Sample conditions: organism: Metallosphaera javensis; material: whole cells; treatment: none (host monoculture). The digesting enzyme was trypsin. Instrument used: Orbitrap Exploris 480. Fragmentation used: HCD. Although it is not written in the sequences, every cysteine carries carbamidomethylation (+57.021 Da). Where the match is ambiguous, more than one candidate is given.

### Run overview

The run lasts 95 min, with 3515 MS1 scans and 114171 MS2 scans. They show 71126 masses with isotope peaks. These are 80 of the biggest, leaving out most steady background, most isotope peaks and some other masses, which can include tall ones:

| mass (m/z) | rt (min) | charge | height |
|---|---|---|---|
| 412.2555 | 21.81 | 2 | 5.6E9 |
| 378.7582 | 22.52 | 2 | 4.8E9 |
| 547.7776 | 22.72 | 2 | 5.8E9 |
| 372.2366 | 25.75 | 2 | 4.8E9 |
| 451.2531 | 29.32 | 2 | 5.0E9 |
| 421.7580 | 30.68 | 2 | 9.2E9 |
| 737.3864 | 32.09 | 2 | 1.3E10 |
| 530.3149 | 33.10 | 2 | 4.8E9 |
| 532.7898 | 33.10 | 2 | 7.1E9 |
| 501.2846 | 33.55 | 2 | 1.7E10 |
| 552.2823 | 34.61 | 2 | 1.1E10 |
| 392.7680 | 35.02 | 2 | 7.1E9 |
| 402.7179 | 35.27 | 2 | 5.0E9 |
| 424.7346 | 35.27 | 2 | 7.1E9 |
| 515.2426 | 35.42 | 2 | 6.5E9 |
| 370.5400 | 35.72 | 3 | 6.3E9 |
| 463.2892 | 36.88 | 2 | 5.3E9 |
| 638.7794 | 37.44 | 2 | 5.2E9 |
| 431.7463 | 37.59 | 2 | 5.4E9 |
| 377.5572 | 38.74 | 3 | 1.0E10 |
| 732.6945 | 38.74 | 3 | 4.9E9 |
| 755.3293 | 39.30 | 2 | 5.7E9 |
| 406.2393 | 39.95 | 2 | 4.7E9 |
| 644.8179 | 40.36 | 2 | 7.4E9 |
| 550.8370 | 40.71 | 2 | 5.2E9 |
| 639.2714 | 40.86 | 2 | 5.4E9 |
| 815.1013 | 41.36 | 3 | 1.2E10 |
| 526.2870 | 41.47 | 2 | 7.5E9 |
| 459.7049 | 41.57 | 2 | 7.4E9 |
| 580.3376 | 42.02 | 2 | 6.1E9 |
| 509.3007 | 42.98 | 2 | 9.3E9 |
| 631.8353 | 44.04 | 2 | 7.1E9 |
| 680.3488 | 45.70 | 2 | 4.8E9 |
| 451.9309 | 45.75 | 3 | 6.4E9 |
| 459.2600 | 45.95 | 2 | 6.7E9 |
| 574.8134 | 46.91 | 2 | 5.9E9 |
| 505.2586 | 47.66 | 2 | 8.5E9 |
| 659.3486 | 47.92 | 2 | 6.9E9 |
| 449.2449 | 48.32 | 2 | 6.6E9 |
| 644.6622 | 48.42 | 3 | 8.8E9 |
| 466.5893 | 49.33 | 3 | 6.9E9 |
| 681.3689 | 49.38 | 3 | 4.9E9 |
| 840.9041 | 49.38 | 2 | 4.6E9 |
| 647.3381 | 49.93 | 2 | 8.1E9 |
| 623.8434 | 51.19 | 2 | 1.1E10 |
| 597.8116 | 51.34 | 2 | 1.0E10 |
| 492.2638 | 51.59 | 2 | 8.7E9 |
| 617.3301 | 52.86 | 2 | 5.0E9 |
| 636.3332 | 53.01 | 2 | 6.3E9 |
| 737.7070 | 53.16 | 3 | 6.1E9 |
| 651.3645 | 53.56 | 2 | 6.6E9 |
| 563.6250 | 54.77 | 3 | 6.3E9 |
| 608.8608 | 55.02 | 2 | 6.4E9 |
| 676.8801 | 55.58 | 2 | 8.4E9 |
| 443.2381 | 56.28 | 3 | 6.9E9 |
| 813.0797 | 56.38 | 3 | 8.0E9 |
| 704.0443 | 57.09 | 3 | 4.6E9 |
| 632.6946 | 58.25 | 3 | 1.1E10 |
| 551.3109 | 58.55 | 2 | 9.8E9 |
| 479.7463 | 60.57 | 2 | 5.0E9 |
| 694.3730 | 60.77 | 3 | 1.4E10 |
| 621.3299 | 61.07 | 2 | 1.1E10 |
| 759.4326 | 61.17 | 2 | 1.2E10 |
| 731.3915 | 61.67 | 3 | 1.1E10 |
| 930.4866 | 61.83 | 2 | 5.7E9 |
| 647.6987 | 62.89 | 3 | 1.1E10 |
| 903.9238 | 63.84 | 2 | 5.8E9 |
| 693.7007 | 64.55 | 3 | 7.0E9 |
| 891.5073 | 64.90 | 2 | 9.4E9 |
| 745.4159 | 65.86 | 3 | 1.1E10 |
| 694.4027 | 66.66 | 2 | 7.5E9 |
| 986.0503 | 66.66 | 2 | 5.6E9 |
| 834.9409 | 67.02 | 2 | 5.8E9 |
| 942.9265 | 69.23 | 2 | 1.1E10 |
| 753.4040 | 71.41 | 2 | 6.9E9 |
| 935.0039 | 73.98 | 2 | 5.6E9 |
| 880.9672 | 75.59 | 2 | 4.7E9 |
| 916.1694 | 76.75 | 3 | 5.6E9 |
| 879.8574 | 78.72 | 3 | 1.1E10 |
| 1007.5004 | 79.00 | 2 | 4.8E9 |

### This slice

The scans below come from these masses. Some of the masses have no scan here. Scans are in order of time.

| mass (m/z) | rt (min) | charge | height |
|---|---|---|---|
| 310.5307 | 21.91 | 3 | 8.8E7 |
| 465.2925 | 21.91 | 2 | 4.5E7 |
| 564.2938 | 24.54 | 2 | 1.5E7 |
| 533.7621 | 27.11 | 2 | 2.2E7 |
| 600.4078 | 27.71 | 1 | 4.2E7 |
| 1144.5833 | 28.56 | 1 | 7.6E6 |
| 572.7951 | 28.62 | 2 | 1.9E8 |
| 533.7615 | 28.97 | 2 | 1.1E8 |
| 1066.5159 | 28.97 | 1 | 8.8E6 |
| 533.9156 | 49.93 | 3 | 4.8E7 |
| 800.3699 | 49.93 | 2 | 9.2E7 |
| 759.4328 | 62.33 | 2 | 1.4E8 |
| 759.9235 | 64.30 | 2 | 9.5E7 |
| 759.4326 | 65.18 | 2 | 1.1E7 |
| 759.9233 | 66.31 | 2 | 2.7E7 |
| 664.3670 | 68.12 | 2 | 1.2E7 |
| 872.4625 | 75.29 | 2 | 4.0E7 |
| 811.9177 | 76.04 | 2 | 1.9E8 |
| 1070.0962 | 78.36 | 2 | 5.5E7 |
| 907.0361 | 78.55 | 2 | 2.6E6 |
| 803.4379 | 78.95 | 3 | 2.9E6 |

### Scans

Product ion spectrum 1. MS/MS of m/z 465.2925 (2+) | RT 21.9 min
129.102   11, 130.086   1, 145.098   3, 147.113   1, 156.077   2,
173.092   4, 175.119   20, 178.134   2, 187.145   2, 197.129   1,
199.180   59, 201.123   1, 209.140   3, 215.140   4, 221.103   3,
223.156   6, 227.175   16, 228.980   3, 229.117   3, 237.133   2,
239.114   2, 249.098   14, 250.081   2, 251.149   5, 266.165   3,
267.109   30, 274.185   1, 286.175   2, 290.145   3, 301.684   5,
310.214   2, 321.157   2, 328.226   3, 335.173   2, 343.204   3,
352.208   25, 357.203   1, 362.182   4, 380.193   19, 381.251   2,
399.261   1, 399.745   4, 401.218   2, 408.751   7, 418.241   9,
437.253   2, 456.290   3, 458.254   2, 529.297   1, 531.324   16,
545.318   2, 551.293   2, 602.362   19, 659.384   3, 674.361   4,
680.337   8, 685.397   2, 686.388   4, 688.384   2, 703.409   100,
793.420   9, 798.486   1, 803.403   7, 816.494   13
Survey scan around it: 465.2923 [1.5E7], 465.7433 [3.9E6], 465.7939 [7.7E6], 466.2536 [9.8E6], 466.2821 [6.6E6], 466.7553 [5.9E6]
Explained peaks:
TA-CO internal: 145.098
TA internal: 173.092
y1: 175.119
IT-CO internal: 187.145
IT-H2O internal: 197.129
a2: 199.180
IT internal: 215.140
b2: 227.175
y4 2+: 266.165
ITA internal: 286.175
y2: 290.145
y5 2+: 301.684
b3-H2O: 310.214
b3: 328.226
y6-H2O 2+: 343.204
y6 2+: 352.208
b4-H2O: 381.251
b4: 399.261
y7-H2O 2+: 399.745
y3-NH3: 401.218
y7 2+: 408.751
y3: 418.241
p-H2O 2+: 456.290
y4: 531.324
y5: 602.362
y6-H2O: 685.397
y6-NH3: 686.388
y6: 703.409
y7-H2O: 798.486
y7: 816.494
Sequence: IITAIKDR
Confidence in the match: firm, 99%

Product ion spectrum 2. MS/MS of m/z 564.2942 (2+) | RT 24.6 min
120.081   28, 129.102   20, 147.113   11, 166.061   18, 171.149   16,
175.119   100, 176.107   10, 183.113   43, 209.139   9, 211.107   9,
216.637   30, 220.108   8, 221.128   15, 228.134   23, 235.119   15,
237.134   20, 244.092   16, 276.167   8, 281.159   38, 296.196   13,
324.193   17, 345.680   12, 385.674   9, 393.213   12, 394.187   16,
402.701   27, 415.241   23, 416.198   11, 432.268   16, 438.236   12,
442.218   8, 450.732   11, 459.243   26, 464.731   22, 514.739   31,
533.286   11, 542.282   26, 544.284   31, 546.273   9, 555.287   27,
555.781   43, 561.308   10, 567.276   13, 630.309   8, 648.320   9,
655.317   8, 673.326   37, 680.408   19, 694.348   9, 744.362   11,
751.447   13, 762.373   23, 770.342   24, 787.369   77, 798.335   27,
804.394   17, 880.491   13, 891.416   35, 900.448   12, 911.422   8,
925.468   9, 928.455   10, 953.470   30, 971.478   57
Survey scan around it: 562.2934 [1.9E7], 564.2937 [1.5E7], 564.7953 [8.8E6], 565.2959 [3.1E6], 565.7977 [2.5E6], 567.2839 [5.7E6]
Explained peaks:
y1: 175.119
a2: 183.113
b2: 211.107
IN internal: 228.134
NE internal: 244.092
y4 2+: 281.159
a3: 296.196
b3: 324.193
y5 2+: 345.680
y6-NH3 2+: 394.187
y6 2+: 402.701
y3-NH3: 415.241
y3: 432.268
b4: 438.236
y7-NH3 2+: 450.732
y7 2+: 459.243
y4-NH3: 544.284
p-H2O 2+: 555.287
p-NH3 2+: 555.781
y4: 561.308
b5: 567.276
y5-NH3: 673.326
y6-NH3: 787.369
y6: 804.394
y7-NH3: 900.448
a8: 925.468
b8: 953.470
Sequence: (pyro)-QVINEETRR
Confidence in the match: firm, 99%

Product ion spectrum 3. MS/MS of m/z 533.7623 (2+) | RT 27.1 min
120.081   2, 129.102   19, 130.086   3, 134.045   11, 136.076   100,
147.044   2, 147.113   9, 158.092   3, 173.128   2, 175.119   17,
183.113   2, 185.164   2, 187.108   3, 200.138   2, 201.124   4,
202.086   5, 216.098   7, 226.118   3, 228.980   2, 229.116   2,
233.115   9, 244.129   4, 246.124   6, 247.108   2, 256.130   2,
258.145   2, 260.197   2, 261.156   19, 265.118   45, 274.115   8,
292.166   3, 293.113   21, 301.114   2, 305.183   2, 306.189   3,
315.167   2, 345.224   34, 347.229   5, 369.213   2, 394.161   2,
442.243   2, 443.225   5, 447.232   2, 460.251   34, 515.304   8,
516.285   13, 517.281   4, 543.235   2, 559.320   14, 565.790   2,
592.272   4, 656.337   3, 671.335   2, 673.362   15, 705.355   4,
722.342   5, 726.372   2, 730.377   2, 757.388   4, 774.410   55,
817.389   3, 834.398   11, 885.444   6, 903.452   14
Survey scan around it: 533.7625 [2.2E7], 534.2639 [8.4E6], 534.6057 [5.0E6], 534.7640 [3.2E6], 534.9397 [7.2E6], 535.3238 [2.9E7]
Explained peaks:
immonium Y: 136.076
y1-NH3: 158.092
y1: 175.119
TN internal: 216.098
a2: 265.118
b2: 293.113
TNV internal: 315.167
y3: 345.224
b3: 394.161
y4-H2O: 442.243
y4-NH3: 443.225
y4: 460.251
y5: 559.320
y6-NH3: 656.337
y6: 673.362
y7-NH3: 757.388
y7: 774.410
y8-H2O: 885.444
y8: 903.452
Sequence: YETNVDGLR
Confidence in the match: firm, 99%

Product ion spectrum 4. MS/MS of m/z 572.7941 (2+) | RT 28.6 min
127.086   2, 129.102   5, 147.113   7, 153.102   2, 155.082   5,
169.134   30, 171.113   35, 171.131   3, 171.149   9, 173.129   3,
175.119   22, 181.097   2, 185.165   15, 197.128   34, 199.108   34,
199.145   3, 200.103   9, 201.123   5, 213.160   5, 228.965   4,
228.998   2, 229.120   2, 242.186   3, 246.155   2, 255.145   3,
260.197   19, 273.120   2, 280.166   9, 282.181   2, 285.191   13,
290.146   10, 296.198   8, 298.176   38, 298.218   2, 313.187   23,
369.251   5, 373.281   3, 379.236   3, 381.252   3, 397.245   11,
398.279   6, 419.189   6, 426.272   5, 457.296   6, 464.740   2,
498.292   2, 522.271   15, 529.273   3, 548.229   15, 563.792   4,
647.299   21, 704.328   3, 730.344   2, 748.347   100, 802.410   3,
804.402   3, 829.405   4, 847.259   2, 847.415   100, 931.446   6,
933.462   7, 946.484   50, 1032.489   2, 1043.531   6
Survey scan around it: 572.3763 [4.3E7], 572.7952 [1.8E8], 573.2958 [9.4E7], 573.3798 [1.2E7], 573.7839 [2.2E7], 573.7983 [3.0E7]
Explained peaks:
PV-CO internal: 169.134
a2: 171.113
VV-CO internal: 171.149
VT-CO internal: 173.129
y1: 175.119
b2-H2O: 181.097
PV internal: 197.128
b2: 199.108
VV internal: 199.145
VT internal: 201.123
VE internal: 229.120
y2-NH3: 273.120
b3-H2O: 280.166
y2: 290.146
PVV internal: 296.198
b3: 298.176
a4: 369.251
b4-H2O: 379.236
b4: 397.245
y3: 419.189
y8-H2O 2+: 464.740
b5: 498.292
y9 2+: 522.271
y4: 548.229
p-H2O 2+: 563.792
y5: 647.299
y6: 748.347
y7-H2O: 829.405
y7: 847.415
y8: 946.484
y9: 1043.531
Sequence: TPVVTVEEDR
Confidence in the match: firm, 99%

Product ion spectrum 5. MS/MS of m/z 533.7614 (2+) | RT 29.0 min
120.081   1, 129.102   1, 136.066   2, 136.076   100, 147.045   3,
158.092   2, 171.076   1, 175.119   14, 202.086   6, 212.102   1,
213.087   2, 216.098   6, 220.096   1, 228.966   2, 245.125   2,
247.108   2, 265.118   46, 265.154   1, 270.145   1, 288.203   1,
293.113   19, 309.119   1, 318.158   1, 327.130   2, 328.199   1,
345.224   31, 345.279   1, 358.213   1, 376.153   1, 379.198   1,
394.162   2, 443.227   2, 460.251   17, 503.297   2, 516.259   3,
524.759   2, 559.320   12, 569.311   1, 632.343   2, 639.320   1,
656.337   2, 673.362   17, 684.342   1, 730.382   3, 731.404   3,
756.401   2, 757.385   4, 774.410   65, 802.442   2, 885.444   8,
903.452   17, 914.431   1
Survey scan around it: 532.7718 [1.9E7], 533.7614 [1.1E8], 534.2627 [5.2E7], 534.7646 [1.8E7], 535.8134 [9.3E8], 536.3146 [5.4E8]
The same precursor as scan 3, but 2 min later. Recurring here: that scan's b3, y1, y3, y4, y5, y6, y7 and y8.
Explained peaks:
immonium Y: 136.076
y1-NH3: 158.092
y1: 175.119
TN internal: 216.098
a2: 265.118
y2: 288.203
b2: 293.113
y3-NH3: 328.199
y3: 345.224
b3-H2O: 376.153
y7-NH3 2+: 379.198
b3: 394.162
y4-NH3: 443.227
y4: 460.251
p-H2O 2+: 524.759
y5: 559.320
y6-NH3: 656.337
y6: 673.362
y7-H2O: 756.401
y7-NH3: 757.385
y7: 774.410
y8-H2O: 885.444
y8: 903.452
Sequence: YETNVDGLR
Confidence in the match: firm, 99%

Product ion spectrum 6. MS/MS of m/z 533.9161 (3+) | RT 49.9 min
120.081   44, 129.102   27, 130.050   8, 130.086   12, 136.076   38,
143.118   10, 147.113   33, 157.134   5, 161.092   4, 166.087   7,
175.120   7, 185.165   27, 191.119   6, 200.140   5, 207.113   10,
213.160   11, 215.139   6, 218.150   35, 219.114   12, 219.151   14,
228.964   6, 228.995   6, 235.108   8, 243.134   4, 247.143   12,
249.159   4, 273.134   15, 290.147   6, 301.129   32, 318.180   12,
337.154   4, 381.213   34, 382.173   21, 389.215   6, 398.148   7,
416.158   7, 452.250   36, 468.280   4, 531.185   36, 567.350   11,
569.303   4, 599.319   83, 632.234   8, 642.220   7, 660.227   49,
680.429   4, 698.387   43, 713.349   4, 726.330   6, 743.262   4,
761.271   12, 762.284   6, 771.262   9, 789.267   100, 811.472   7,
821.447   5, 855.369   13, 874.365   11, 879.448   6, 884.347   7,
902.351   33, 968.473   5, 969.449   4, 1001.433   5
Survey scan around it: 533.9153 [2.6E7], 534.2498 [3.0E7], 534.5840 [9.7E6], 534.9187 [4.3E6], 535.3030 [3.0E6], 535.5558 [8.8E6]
Explained peaks:
immonium F: 120.081
y1-H2O: 129.102
y1-NH3: 130.086
immonium Y: 136.076
y1: 147.113
LV-CO internal: 185.165
FA-CO internal: 191.119
y2-H2O: 200.140
AY-CO internal: 207.113
LV internal: 213.160
EL-CO internal: 215.139
y2: 218.150
FA internal: 219.114
VF-CO internal: 219.151
AY internal: 235.108
EL internal: 243.134
VF internal: 247.143
a2: 273.134
b2: 301.129
VFA internal: 318.180
y3: 381.213
FAY internal: 382.173
b3-H2O: 398.148
b3: 416.158
y4: 452.250
b4: 531.185
y5: 599.319
a5: 632.234
b5-H2O: 642.220
b5: 660.227
y6: 698.387
a6: 761.271
b6-H2O: 771.262
b6: 789.267
y7: 811.472
b7-H2O: 884.347
b7: 902.351
b8: 1001.433
Sequence: HYDDEELVFAYAK
Confidence in the match: firm, 99%

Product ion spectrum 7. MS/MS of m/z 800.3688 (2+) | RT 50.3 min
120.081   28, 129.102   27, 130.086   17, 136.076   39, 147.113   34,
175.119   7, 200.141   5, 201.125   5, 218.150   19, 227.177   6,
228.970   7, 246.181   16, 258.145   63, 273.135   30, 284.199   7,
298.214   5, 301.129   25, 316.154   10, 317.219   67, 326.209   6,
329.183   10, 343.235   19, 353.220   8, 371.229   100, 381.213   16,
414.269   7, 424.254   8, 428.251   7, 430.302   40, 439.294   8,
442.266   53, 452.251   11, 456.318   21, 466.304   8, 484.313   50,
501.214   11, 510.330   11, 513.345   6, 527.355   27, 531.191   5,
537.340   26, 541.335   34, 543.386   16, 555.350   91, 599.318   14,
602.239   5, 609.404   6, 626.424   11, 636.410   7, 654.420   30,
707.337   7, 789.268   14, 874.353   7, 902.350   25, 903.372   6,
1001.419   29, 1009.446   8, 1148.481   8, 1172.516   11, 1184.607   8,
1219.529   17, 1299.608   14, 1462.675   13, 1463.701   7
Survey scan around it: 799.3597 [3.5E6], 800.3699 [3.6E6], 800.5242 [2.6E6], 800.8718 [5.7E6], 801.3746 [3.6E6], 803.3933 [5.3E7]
The same neutral mass as scan 6, at another charge and at about the same time. Recurring here: scan 6's b6, b7, b8, y1, y2, y3, y4 and y5.
Explained peaks:
immonium F: 120.081
y1-H2O: 129.102
y1-NH3: 130.086
immonium Y: 136.076
y1: 147.113
y2-H2O: 200.141
y2-NH3: 201.125
y2: 218.150
a2: 273.135
b2: 301.129
y3: 381.213
y4: 452.251
b8 2+: 501.214
y5: 599.318
b6: 789.268
a7: 874.353
b7: 902.350
b8: 1001.419
b9: 1148.481
b10: 1219.529
y11: 1299.608
y12: 1462.675
Sequence: HYDDEELVFAYAK
Confidence in the match: firm, 99%

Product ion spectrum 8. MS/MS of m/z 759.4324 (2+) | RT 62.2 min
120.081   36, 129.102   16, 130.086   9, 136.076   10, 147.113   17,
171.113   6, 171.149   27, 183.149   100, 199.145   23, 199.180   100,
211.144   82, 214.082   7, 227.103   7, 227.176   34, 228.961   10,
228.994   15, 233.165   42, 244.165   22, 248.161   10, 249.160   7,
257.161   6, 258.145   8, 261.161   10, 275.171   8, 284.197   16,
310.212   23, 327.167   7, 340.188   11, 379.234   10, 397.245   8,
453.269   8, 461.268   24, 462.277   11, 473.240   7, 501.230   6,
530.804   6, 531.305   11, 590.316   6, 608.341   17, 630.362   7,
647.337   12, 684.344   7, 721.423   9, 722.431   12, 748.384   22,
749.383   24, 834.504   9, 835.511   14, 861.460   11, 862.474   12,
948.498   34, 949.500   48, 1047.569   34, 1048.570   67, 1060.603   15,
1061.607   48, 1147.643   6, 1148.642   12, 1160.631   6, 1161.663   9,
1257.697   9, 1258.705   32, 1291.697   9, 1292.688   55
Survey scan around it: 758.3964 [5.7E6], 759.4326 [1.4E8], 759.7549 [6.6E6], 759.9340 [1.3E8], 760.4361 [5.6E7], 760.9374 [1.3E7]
Explained peaks:
immonium F: 120.081
y1-H2O: 129.102
y1-NH3: 130.086
y1: 147.113
a2: 233.165
y2: 248.161
b2: 261.161
PIV internal: 310.212
PIVS internal: 397.245
y4: 461.268
y5: 590.316
y6: 647.337
y7: 748.384
y8: 861.460
y9: 948.498
y10: 1047.569
y12: 1257.697
Sequence: FIPIVSITGENVTK
Confidence in the match: firm, 99%

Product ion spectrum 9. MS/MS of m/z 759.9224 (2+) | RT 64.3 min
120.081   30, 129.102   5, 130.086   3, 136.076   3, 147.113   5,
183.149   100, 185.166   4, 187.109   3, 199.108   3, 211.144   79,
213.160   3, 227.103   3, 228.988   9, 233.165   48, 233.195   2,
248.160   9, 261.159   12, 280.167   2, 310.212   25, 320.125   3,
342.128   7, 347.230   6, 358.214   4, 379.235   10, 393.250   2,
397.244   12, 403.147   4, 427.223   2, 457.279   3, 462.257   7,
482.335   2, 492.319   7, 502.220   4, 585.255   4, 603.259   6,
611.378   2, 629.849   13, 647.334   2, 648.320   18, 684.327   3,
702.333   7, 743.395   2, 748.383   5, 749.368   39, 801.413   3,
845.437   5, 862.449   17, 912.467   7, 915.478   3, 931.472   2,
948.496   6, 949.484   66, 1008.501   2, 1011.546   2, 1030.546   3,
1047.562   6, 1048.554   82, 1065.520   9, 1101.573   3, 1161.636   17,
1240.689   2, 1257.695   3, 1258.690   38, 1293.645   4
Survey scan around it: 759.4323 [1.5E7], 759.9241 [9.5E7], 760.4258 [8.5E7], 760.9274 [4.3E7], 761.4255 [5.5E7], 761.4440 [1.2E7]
Relative to scan 8, this peptide measures about 0.98 Da heavier. The peaks in common include that scan's b2, y1 and y2. Moved by the same mass: that scan's y4 to 462.257, y6 to 648.320, y7 to 749.368, y8 to 862.449, y9 to 949.484.
Explained peaks:
immonium F: 120.081
y1-H2O: 129.102
y1-NH3: 130.086
y1: 147.113
IP-CO internal: 183.149
IV-CO internal: 185.166
VS internal: 187.109
IP internal: 211.144
IV internal: 213.160
a2: 233.165
y2: 248.160
b2: 261.159
PIV internal: 310.212
y3: 347.230
b3: 358.214
PIVS internal: 397.244
TGEN(deam) internal: 403.147
y4: 462.257
PIVSIT internal: 611.378
y12 2+: 629.849
y6: 648.320
y7: 749.368
y8: 862.449
y9-H2O: 931.472
y9: 949.484
y10-H2O: 1030.546
y10: 1048.554
y11: 1161.636
y12-H2O: 1240.689
y12: 1258.690
Sequence: FIPIVSITGEN(deam)VTK
Confidence in the match: firm, 99%

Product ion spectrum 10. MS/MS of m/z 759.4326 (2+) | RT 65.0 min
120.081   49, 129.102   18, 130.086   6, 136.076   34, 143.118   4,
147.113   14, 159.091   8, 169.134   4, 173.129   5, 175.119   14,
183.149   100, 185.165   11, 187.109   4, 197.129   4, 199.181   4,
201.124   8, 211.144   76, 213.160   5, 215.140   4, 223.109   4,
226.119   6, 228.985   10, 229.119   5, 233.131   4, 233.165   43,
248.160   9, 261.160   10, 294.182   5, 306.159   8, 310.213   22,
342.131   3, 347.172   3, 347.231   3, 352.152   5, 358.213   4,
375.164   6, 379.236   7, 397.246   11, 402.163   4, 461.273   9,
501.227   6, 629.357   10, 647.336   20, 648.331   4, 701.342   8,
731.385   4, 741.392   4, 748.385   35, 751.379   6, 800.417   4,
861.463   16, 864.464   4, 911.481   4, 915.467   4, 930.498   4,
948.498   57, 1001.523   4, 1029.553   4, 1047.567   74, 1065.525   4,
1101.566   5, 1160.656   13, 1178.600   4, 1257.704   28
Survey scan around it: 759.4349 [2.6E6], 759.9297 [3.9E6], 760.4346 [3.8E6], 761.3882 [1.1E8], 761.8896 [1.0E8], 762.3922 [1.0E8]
The same precursor as scan 8, but 3 min later. The peaks in common include scan 8's y2, y4, y6, y7, y8, y9, y10 and y12.
Explained peaks:
immonium F: 120.081
y1-H2O: 129.102
y1-NH3: 130.086
y1: 147.113
SI-CO internal: 173.129
IP-CO internal: 183.149
IV-CO internal: 185.165
VS internal: 187.109
IT-H2O internal: 197.129
SI internal: 201.124
IP internal: 211.144
IV internal: 213.160
IT internal: 215.140
a2: 233.165
y2: 248.160
b2: 261.160
PIV internal: 310.213
y3: 347.231
b3: 358.213
PIVS internal: 397.246
TGEN internal: 402.163
y4: 461.273
y12 2+: 629.357
y6: 647.336
y7: 748.385
y8: 861.463
y9-H2O: 930.498
y9: 948.498
y10-H2O: 1029.553
y10: 1047.567
y11: 1160.656
y12: 1257.704
Sequence: FIPIVSITGENVTK
Confidence in the match: firm, 99%

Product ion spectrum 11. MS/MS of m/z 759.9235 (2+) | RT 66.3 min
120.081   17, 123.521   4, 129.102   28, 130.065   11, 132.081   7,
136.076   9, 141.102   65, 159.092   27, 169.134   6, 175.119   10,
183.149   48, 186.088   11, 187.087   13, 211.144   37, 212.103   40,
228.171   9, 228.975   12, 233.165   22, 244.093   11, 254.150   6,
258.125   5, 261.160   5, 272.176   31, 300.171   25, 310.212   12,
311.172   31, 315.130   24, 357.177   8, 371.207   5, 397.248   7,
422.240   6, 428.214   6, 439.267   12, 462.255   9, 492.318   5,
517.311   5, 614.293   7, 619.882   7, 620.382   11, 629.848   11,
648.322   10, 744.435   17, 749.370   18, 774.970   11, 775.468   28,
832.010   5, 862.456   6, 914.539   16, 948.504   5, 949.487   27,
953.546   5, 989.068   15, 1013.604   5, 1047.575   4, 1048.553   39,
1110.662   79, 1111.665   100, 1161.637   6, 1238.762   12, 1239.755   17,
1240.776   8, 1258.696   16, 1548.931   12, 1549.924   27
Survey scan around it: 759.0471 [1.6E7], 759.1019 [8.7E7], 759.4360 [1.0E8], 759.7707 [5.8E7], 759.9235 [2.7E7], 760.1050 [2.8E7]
The same precursor as scan 9, but 2 min later. The peaks in common include scan 9's y6, y7, y8, y9, y10, y11, y12 and y12 2+.
Explained peaks:
immonium F: 120.081
y1-H2O: 129.102
a2: 233.165
b2: 261.160
y4: 462.255
y12 2+: 629.848
y6: 648.322
y7: 749.370
y8: 862.456
y9: 949.487
y10: 1048.553
y11: 1161.637
y12: 1258.696
Sequence: FIPIVSITGEN(deam)VTK
Confidence in the match: good, 95%

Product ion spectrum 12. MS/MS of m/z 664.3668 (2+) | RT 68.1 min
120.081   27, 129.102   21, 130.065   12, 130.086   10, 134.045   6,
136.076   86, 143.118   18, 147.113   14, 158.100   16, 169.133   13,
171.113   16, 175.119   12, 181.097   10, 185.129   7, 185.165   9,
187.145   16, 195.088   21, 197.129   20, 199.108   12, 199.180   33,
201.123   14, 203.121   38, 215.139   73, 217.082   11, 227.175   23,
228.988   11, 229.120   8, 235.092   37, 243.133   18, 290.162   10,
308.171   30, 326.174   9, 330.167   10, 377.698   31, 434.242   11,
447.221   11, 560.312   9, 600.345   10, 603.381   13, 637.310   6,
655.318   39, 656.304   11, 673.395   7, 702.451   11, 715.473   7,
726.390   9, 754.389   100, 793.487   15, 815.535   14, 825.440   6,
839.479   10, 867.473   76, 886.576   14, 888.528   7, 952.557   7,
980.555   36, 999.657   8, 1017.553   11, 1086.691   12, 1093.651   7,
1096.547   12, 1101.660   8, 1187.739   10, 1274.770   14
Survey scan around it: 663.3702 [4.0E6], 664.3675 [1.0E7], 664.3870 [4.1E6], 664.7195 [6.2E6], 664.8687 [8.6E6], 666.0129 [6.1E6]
Explained peaks:
y1: 134.045
immonium Y: 136.076
GI-CO internal: 143.118
GI internal: 171.113
LT-CO internal: 187.145
b2: 195.088
LT-H2O internal: 197.129
IL-CO internal: 199.180
LT internal: 215.139
y2-H2O: 217.082
IL internal: 227.175
y2: 235.092
b3-H2O: 290.162
b3: 308.171
y3-H2O: 330.167
b7 2+: 377.698
b8 2+: 434.242
PSYV internal: 447.221
PSYVI internal: 560.312
b6-H2O: 637.310
b6: 655.318
PSYVIL internal: 673.395
a7: 726.390
b7: 754.389
a8: 839.479
b8: 867.473
a9: 952.557
b9: 980.555
b10: 1093.651
Sequence: HGIPSYVILLTD
Confidence in the match: firm, 99%

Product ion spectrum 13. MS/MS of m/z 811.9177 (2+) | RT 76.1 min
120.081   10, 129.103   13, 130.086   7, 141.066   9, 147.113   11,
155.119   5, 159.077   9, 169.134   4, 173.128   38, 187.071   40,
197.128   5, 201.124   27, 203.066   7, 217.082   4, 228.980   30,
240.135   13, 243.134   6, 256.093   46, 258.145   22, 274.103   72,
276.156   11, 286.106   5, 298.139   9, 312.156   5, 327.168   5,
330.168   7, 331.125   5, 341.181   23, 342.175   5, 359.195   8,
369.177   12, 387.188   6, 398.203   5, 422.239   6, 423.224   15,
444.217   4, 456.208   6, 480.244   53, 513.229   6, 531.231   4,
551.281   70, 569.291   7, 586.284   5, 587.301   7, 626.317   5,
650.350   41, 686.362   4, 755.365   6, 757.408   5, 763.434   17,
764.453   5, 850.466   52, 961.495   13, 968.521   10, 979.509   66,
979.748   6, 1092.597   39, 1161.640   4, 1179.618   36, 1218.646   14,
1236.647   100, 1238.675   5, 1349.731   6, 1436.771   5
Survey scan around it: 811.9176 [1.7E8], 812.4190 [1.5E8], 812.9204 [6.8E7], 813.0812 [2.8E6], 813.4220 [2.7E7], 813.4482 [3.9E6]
Explained peaks:
immonium F: 120.081
y1-H2O: 129.103
y1-NH3: 130.086
y1: 147.113
a2: 159.077
SL-CO internal: 173.128
b2: 187.071
SL internal: 201.124
DS internal: 203.066
ES internal: 217.082
LE internal: 243.134
b3-H2O: 256.093
y2-H2O: 258.145
b3: 274.103
y2: 276.156
SLE-H2O internal: 312.156
SLE internal: 330.168
a4: 359.195
b4-H2O: 369.177
b4: 387.188
y3: 423.224
y4: 480.244
b6-H2O: 513.229
y5: 551.281
b7-H2O: 626.317
y6: 650.350
y7: 763.434
y8: 850.466
y9-H2O: 961.495
y9: 979.509
y10: 1092.597
y11: 1179.618
y12-H2O: 1218.646
y12: 1236.647
y13: 1349.731
y14: 1436.771
Sequence: ADSLGSLESLVAGFEK
Confidence in the match: firm, 99%

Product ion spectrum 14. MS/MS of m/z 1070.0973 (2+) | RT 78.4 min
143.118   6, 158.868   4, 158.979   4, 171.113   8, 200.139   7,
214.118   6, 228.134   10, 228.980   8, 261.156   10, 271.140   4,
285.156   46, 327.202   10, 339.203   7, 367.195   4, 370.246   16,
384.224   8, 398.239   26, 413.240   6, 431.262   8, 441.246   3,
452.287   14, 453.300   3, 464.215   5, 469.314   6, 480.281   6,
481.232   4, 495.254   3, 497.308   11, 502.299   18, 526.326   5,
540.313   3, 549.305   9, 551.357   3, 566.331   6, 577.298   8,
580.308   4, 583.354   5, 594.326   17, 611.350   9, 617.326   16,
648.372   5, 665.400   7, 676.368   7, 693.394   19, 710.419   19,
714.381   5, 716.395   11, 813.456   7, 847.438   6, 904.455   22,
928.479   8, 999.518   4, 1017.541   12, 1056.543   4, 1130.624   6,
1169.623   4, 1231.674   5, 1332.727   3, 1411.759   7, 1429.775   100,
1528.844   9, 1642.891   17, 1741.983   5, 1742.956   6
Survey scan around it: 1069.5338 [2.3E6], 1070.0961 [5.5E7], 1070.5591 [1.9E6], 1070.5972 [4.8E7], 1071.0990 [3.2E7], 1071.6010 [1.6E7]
Explained peaks:
a2: 143.118
b2: 171.113
LN-CO internal: 200.139
VN internal: 214.118
LN internal: 228.134
y3: 261.156
b3: 285.156
NLV internal: 327.202
a4: 370.246
b4: 398.239
PTTL internal: 413.240
y5: 431.262
NLVN internal: 441.246
a5: 469.314
b5-NH3: 480.281
b5: 497.308
y6: 502.299
PTTLL internal: 526.326
a6: 583.354
b6-NH3: 594.326
b6: 611.350
y7: 617.326
b7-NH3: 693.394
b7: 710.419
y8: 716.395
y9: 847.438
y10: 904.455
y11: 1017.541
y12: 1130.624
y13: 1231.674
y14: 1332.727
y15-H2O: 1411.759
y15: 1429.775
y16: 1528.844
y17: 1642.891
Sequence: GLNLVNVPTTLLGMVDAGIGGK
Confidence in the match: firm, 99%

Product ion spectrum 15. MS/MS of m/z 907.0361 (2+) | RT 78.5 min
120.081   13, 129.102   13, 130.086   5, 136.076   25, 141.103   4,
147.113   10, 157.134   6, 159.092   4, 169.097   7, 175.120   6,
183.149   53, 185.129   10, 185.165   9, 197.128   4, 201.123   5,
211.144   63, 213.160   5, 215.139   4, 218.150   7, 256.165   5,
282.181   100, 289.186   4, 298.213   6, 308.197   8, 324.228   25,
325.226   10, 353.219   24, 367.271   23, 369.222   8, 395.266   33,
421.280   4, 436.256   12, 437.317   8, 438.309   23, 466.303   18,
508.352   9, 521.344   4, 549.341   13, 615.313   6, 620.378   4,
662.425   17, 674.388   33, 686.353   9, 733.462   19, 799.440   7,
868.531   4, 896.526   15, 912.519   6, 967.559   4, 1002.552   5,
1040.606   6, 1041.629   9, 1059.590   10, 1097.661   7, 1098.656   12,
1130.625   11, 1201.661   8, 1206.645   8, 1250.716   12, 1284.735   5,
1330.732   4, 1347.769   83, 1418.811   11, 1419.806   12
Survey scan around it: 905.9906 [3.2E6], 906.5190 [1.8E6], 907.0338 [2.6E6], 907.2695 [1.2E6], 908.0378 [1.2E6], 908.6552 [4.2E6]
Explained peaks:
y1-H2O: 129.102
y1-NH3: 130.086
immonium Y: 136.076
AP-CO internal: 141.103
y1: 147.113
LA-CO internal: 157.134
AP internal: 169.097
a2: 183.149
LA internal: 185.129
y2-NH3: 201.123
b2: 211.144
y2: 218.150
ALA internal: 256.165
b3: 282.181
y3: 289.186
LAL internal: 298.213
PPL internal: 308.197
ALAP internal: 353.219
a4: 367.271
b4: 395.266
PPLQ internal: 436.256
a5: 438.309
b5: 466.303
PPLQL internal: 549.341
y5: 615.313
PPLQLI internal: 662.425
y12 2+: 674.388
y6: 686.353
y7: 799.440
y8: 912.519
y11: 1250.716
y12-NH3: 1330.732
y12: 1347.769
y13: 1418.811
y13 isotope: 1419.806
Sequence: PLALAPPLQLIAYYAAK
Confidence in the match: firm, 99%

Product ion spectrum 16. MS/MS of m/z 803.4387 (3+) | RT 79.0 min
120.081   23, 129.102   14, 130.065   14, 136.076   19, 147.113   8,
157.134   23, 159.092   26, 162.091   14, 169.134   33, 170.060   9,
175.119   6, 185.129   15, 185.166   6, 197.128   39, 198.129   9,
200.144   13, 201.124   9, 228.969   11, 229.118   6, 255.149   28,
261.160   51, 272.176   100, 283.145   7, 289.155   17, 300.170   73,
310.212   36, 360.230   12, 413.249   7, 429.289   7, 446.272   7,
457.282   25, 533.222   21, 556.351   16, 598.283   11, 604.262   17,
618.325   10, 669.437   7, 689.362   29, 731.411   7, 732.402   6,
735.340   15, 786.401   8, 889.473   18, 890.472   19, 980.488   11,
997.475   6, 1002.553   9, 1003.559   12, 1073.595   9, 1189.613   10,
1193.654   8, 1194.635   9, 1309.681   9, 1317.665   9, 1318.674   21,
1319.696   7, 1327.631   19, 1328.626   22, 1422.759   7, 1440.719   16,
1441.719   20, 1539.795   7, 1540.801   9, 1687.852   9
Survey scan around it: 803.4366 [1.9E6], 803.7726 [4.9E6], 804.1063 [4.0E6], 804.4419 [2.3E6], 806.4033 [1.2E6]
Explained peaks:
immonium F: 120.081
immonium Y: 136.076
immonium W: 159.092
a2: 272.176
b2: 300.170
IPV internal: 310.212
VLF internal: 360.230
b3: 413.249
PVLF internal: 457.282
PVLFV internal: 556.351
y5: 598.283
PVLFVL internal: 669.437
y6: 735.340
y8: 997.475
y12: 1327.631
y12 isotope: 1328.626
y13: 1440.719
y13 isotope: 1441.719
y14: 1539.795
y14 isotope: 1540.801
Sequence: WLIPVLFVLGSSVYVHHIVDD
Confidence in the match: good, 90%

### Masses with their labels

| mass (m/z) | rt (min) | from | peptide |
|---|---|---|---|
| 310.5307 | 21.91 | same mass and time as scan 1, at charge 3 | IITAIKDR |
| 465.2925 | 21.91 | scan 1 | IITAIKDR |
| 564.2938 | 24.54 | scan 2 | (pyro)-QVINEETRR |
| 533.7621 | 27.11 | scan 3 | YETNVDGLR |
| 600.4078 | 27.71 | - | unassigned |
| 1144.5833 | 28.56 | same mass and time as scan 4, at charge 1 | TPVVTVEEDR |
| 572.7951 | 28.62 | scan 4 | TPVVTVEEDR |
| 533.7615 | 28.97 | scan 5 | YETNVDGLR |
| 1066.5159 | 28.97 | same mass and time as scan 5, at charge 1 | YETNVDGLR |
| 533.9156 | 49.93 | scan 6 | HYDDEELVFAYAK |
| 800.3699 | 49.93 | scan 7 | HYDDEELVFAYAK |
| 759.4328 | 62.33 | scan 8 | FIPIVSITGENVTK |
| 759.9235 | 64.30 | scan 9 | FIPIVSITGEN(deam)VTK |
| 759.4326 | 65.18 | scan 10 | FIPIVSITGENVTK |
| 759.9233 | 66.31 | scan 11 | FIPIVSITGEN(deam)VTK |
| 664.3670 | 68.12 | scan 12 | HGIPSYVILLTD |
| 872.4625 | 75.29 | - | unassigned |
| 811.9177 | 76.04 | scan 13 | ADSLGSLESLVAGFEK |
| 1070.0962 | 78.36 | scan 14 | GLNLVNVPTTLLGMVDAGIGGK |
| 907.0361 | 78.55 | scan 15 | PLALAPPLQLIAYYAAK |
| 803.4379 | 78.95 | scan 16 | WLIPVLFVLGSSVYVHHIVDD |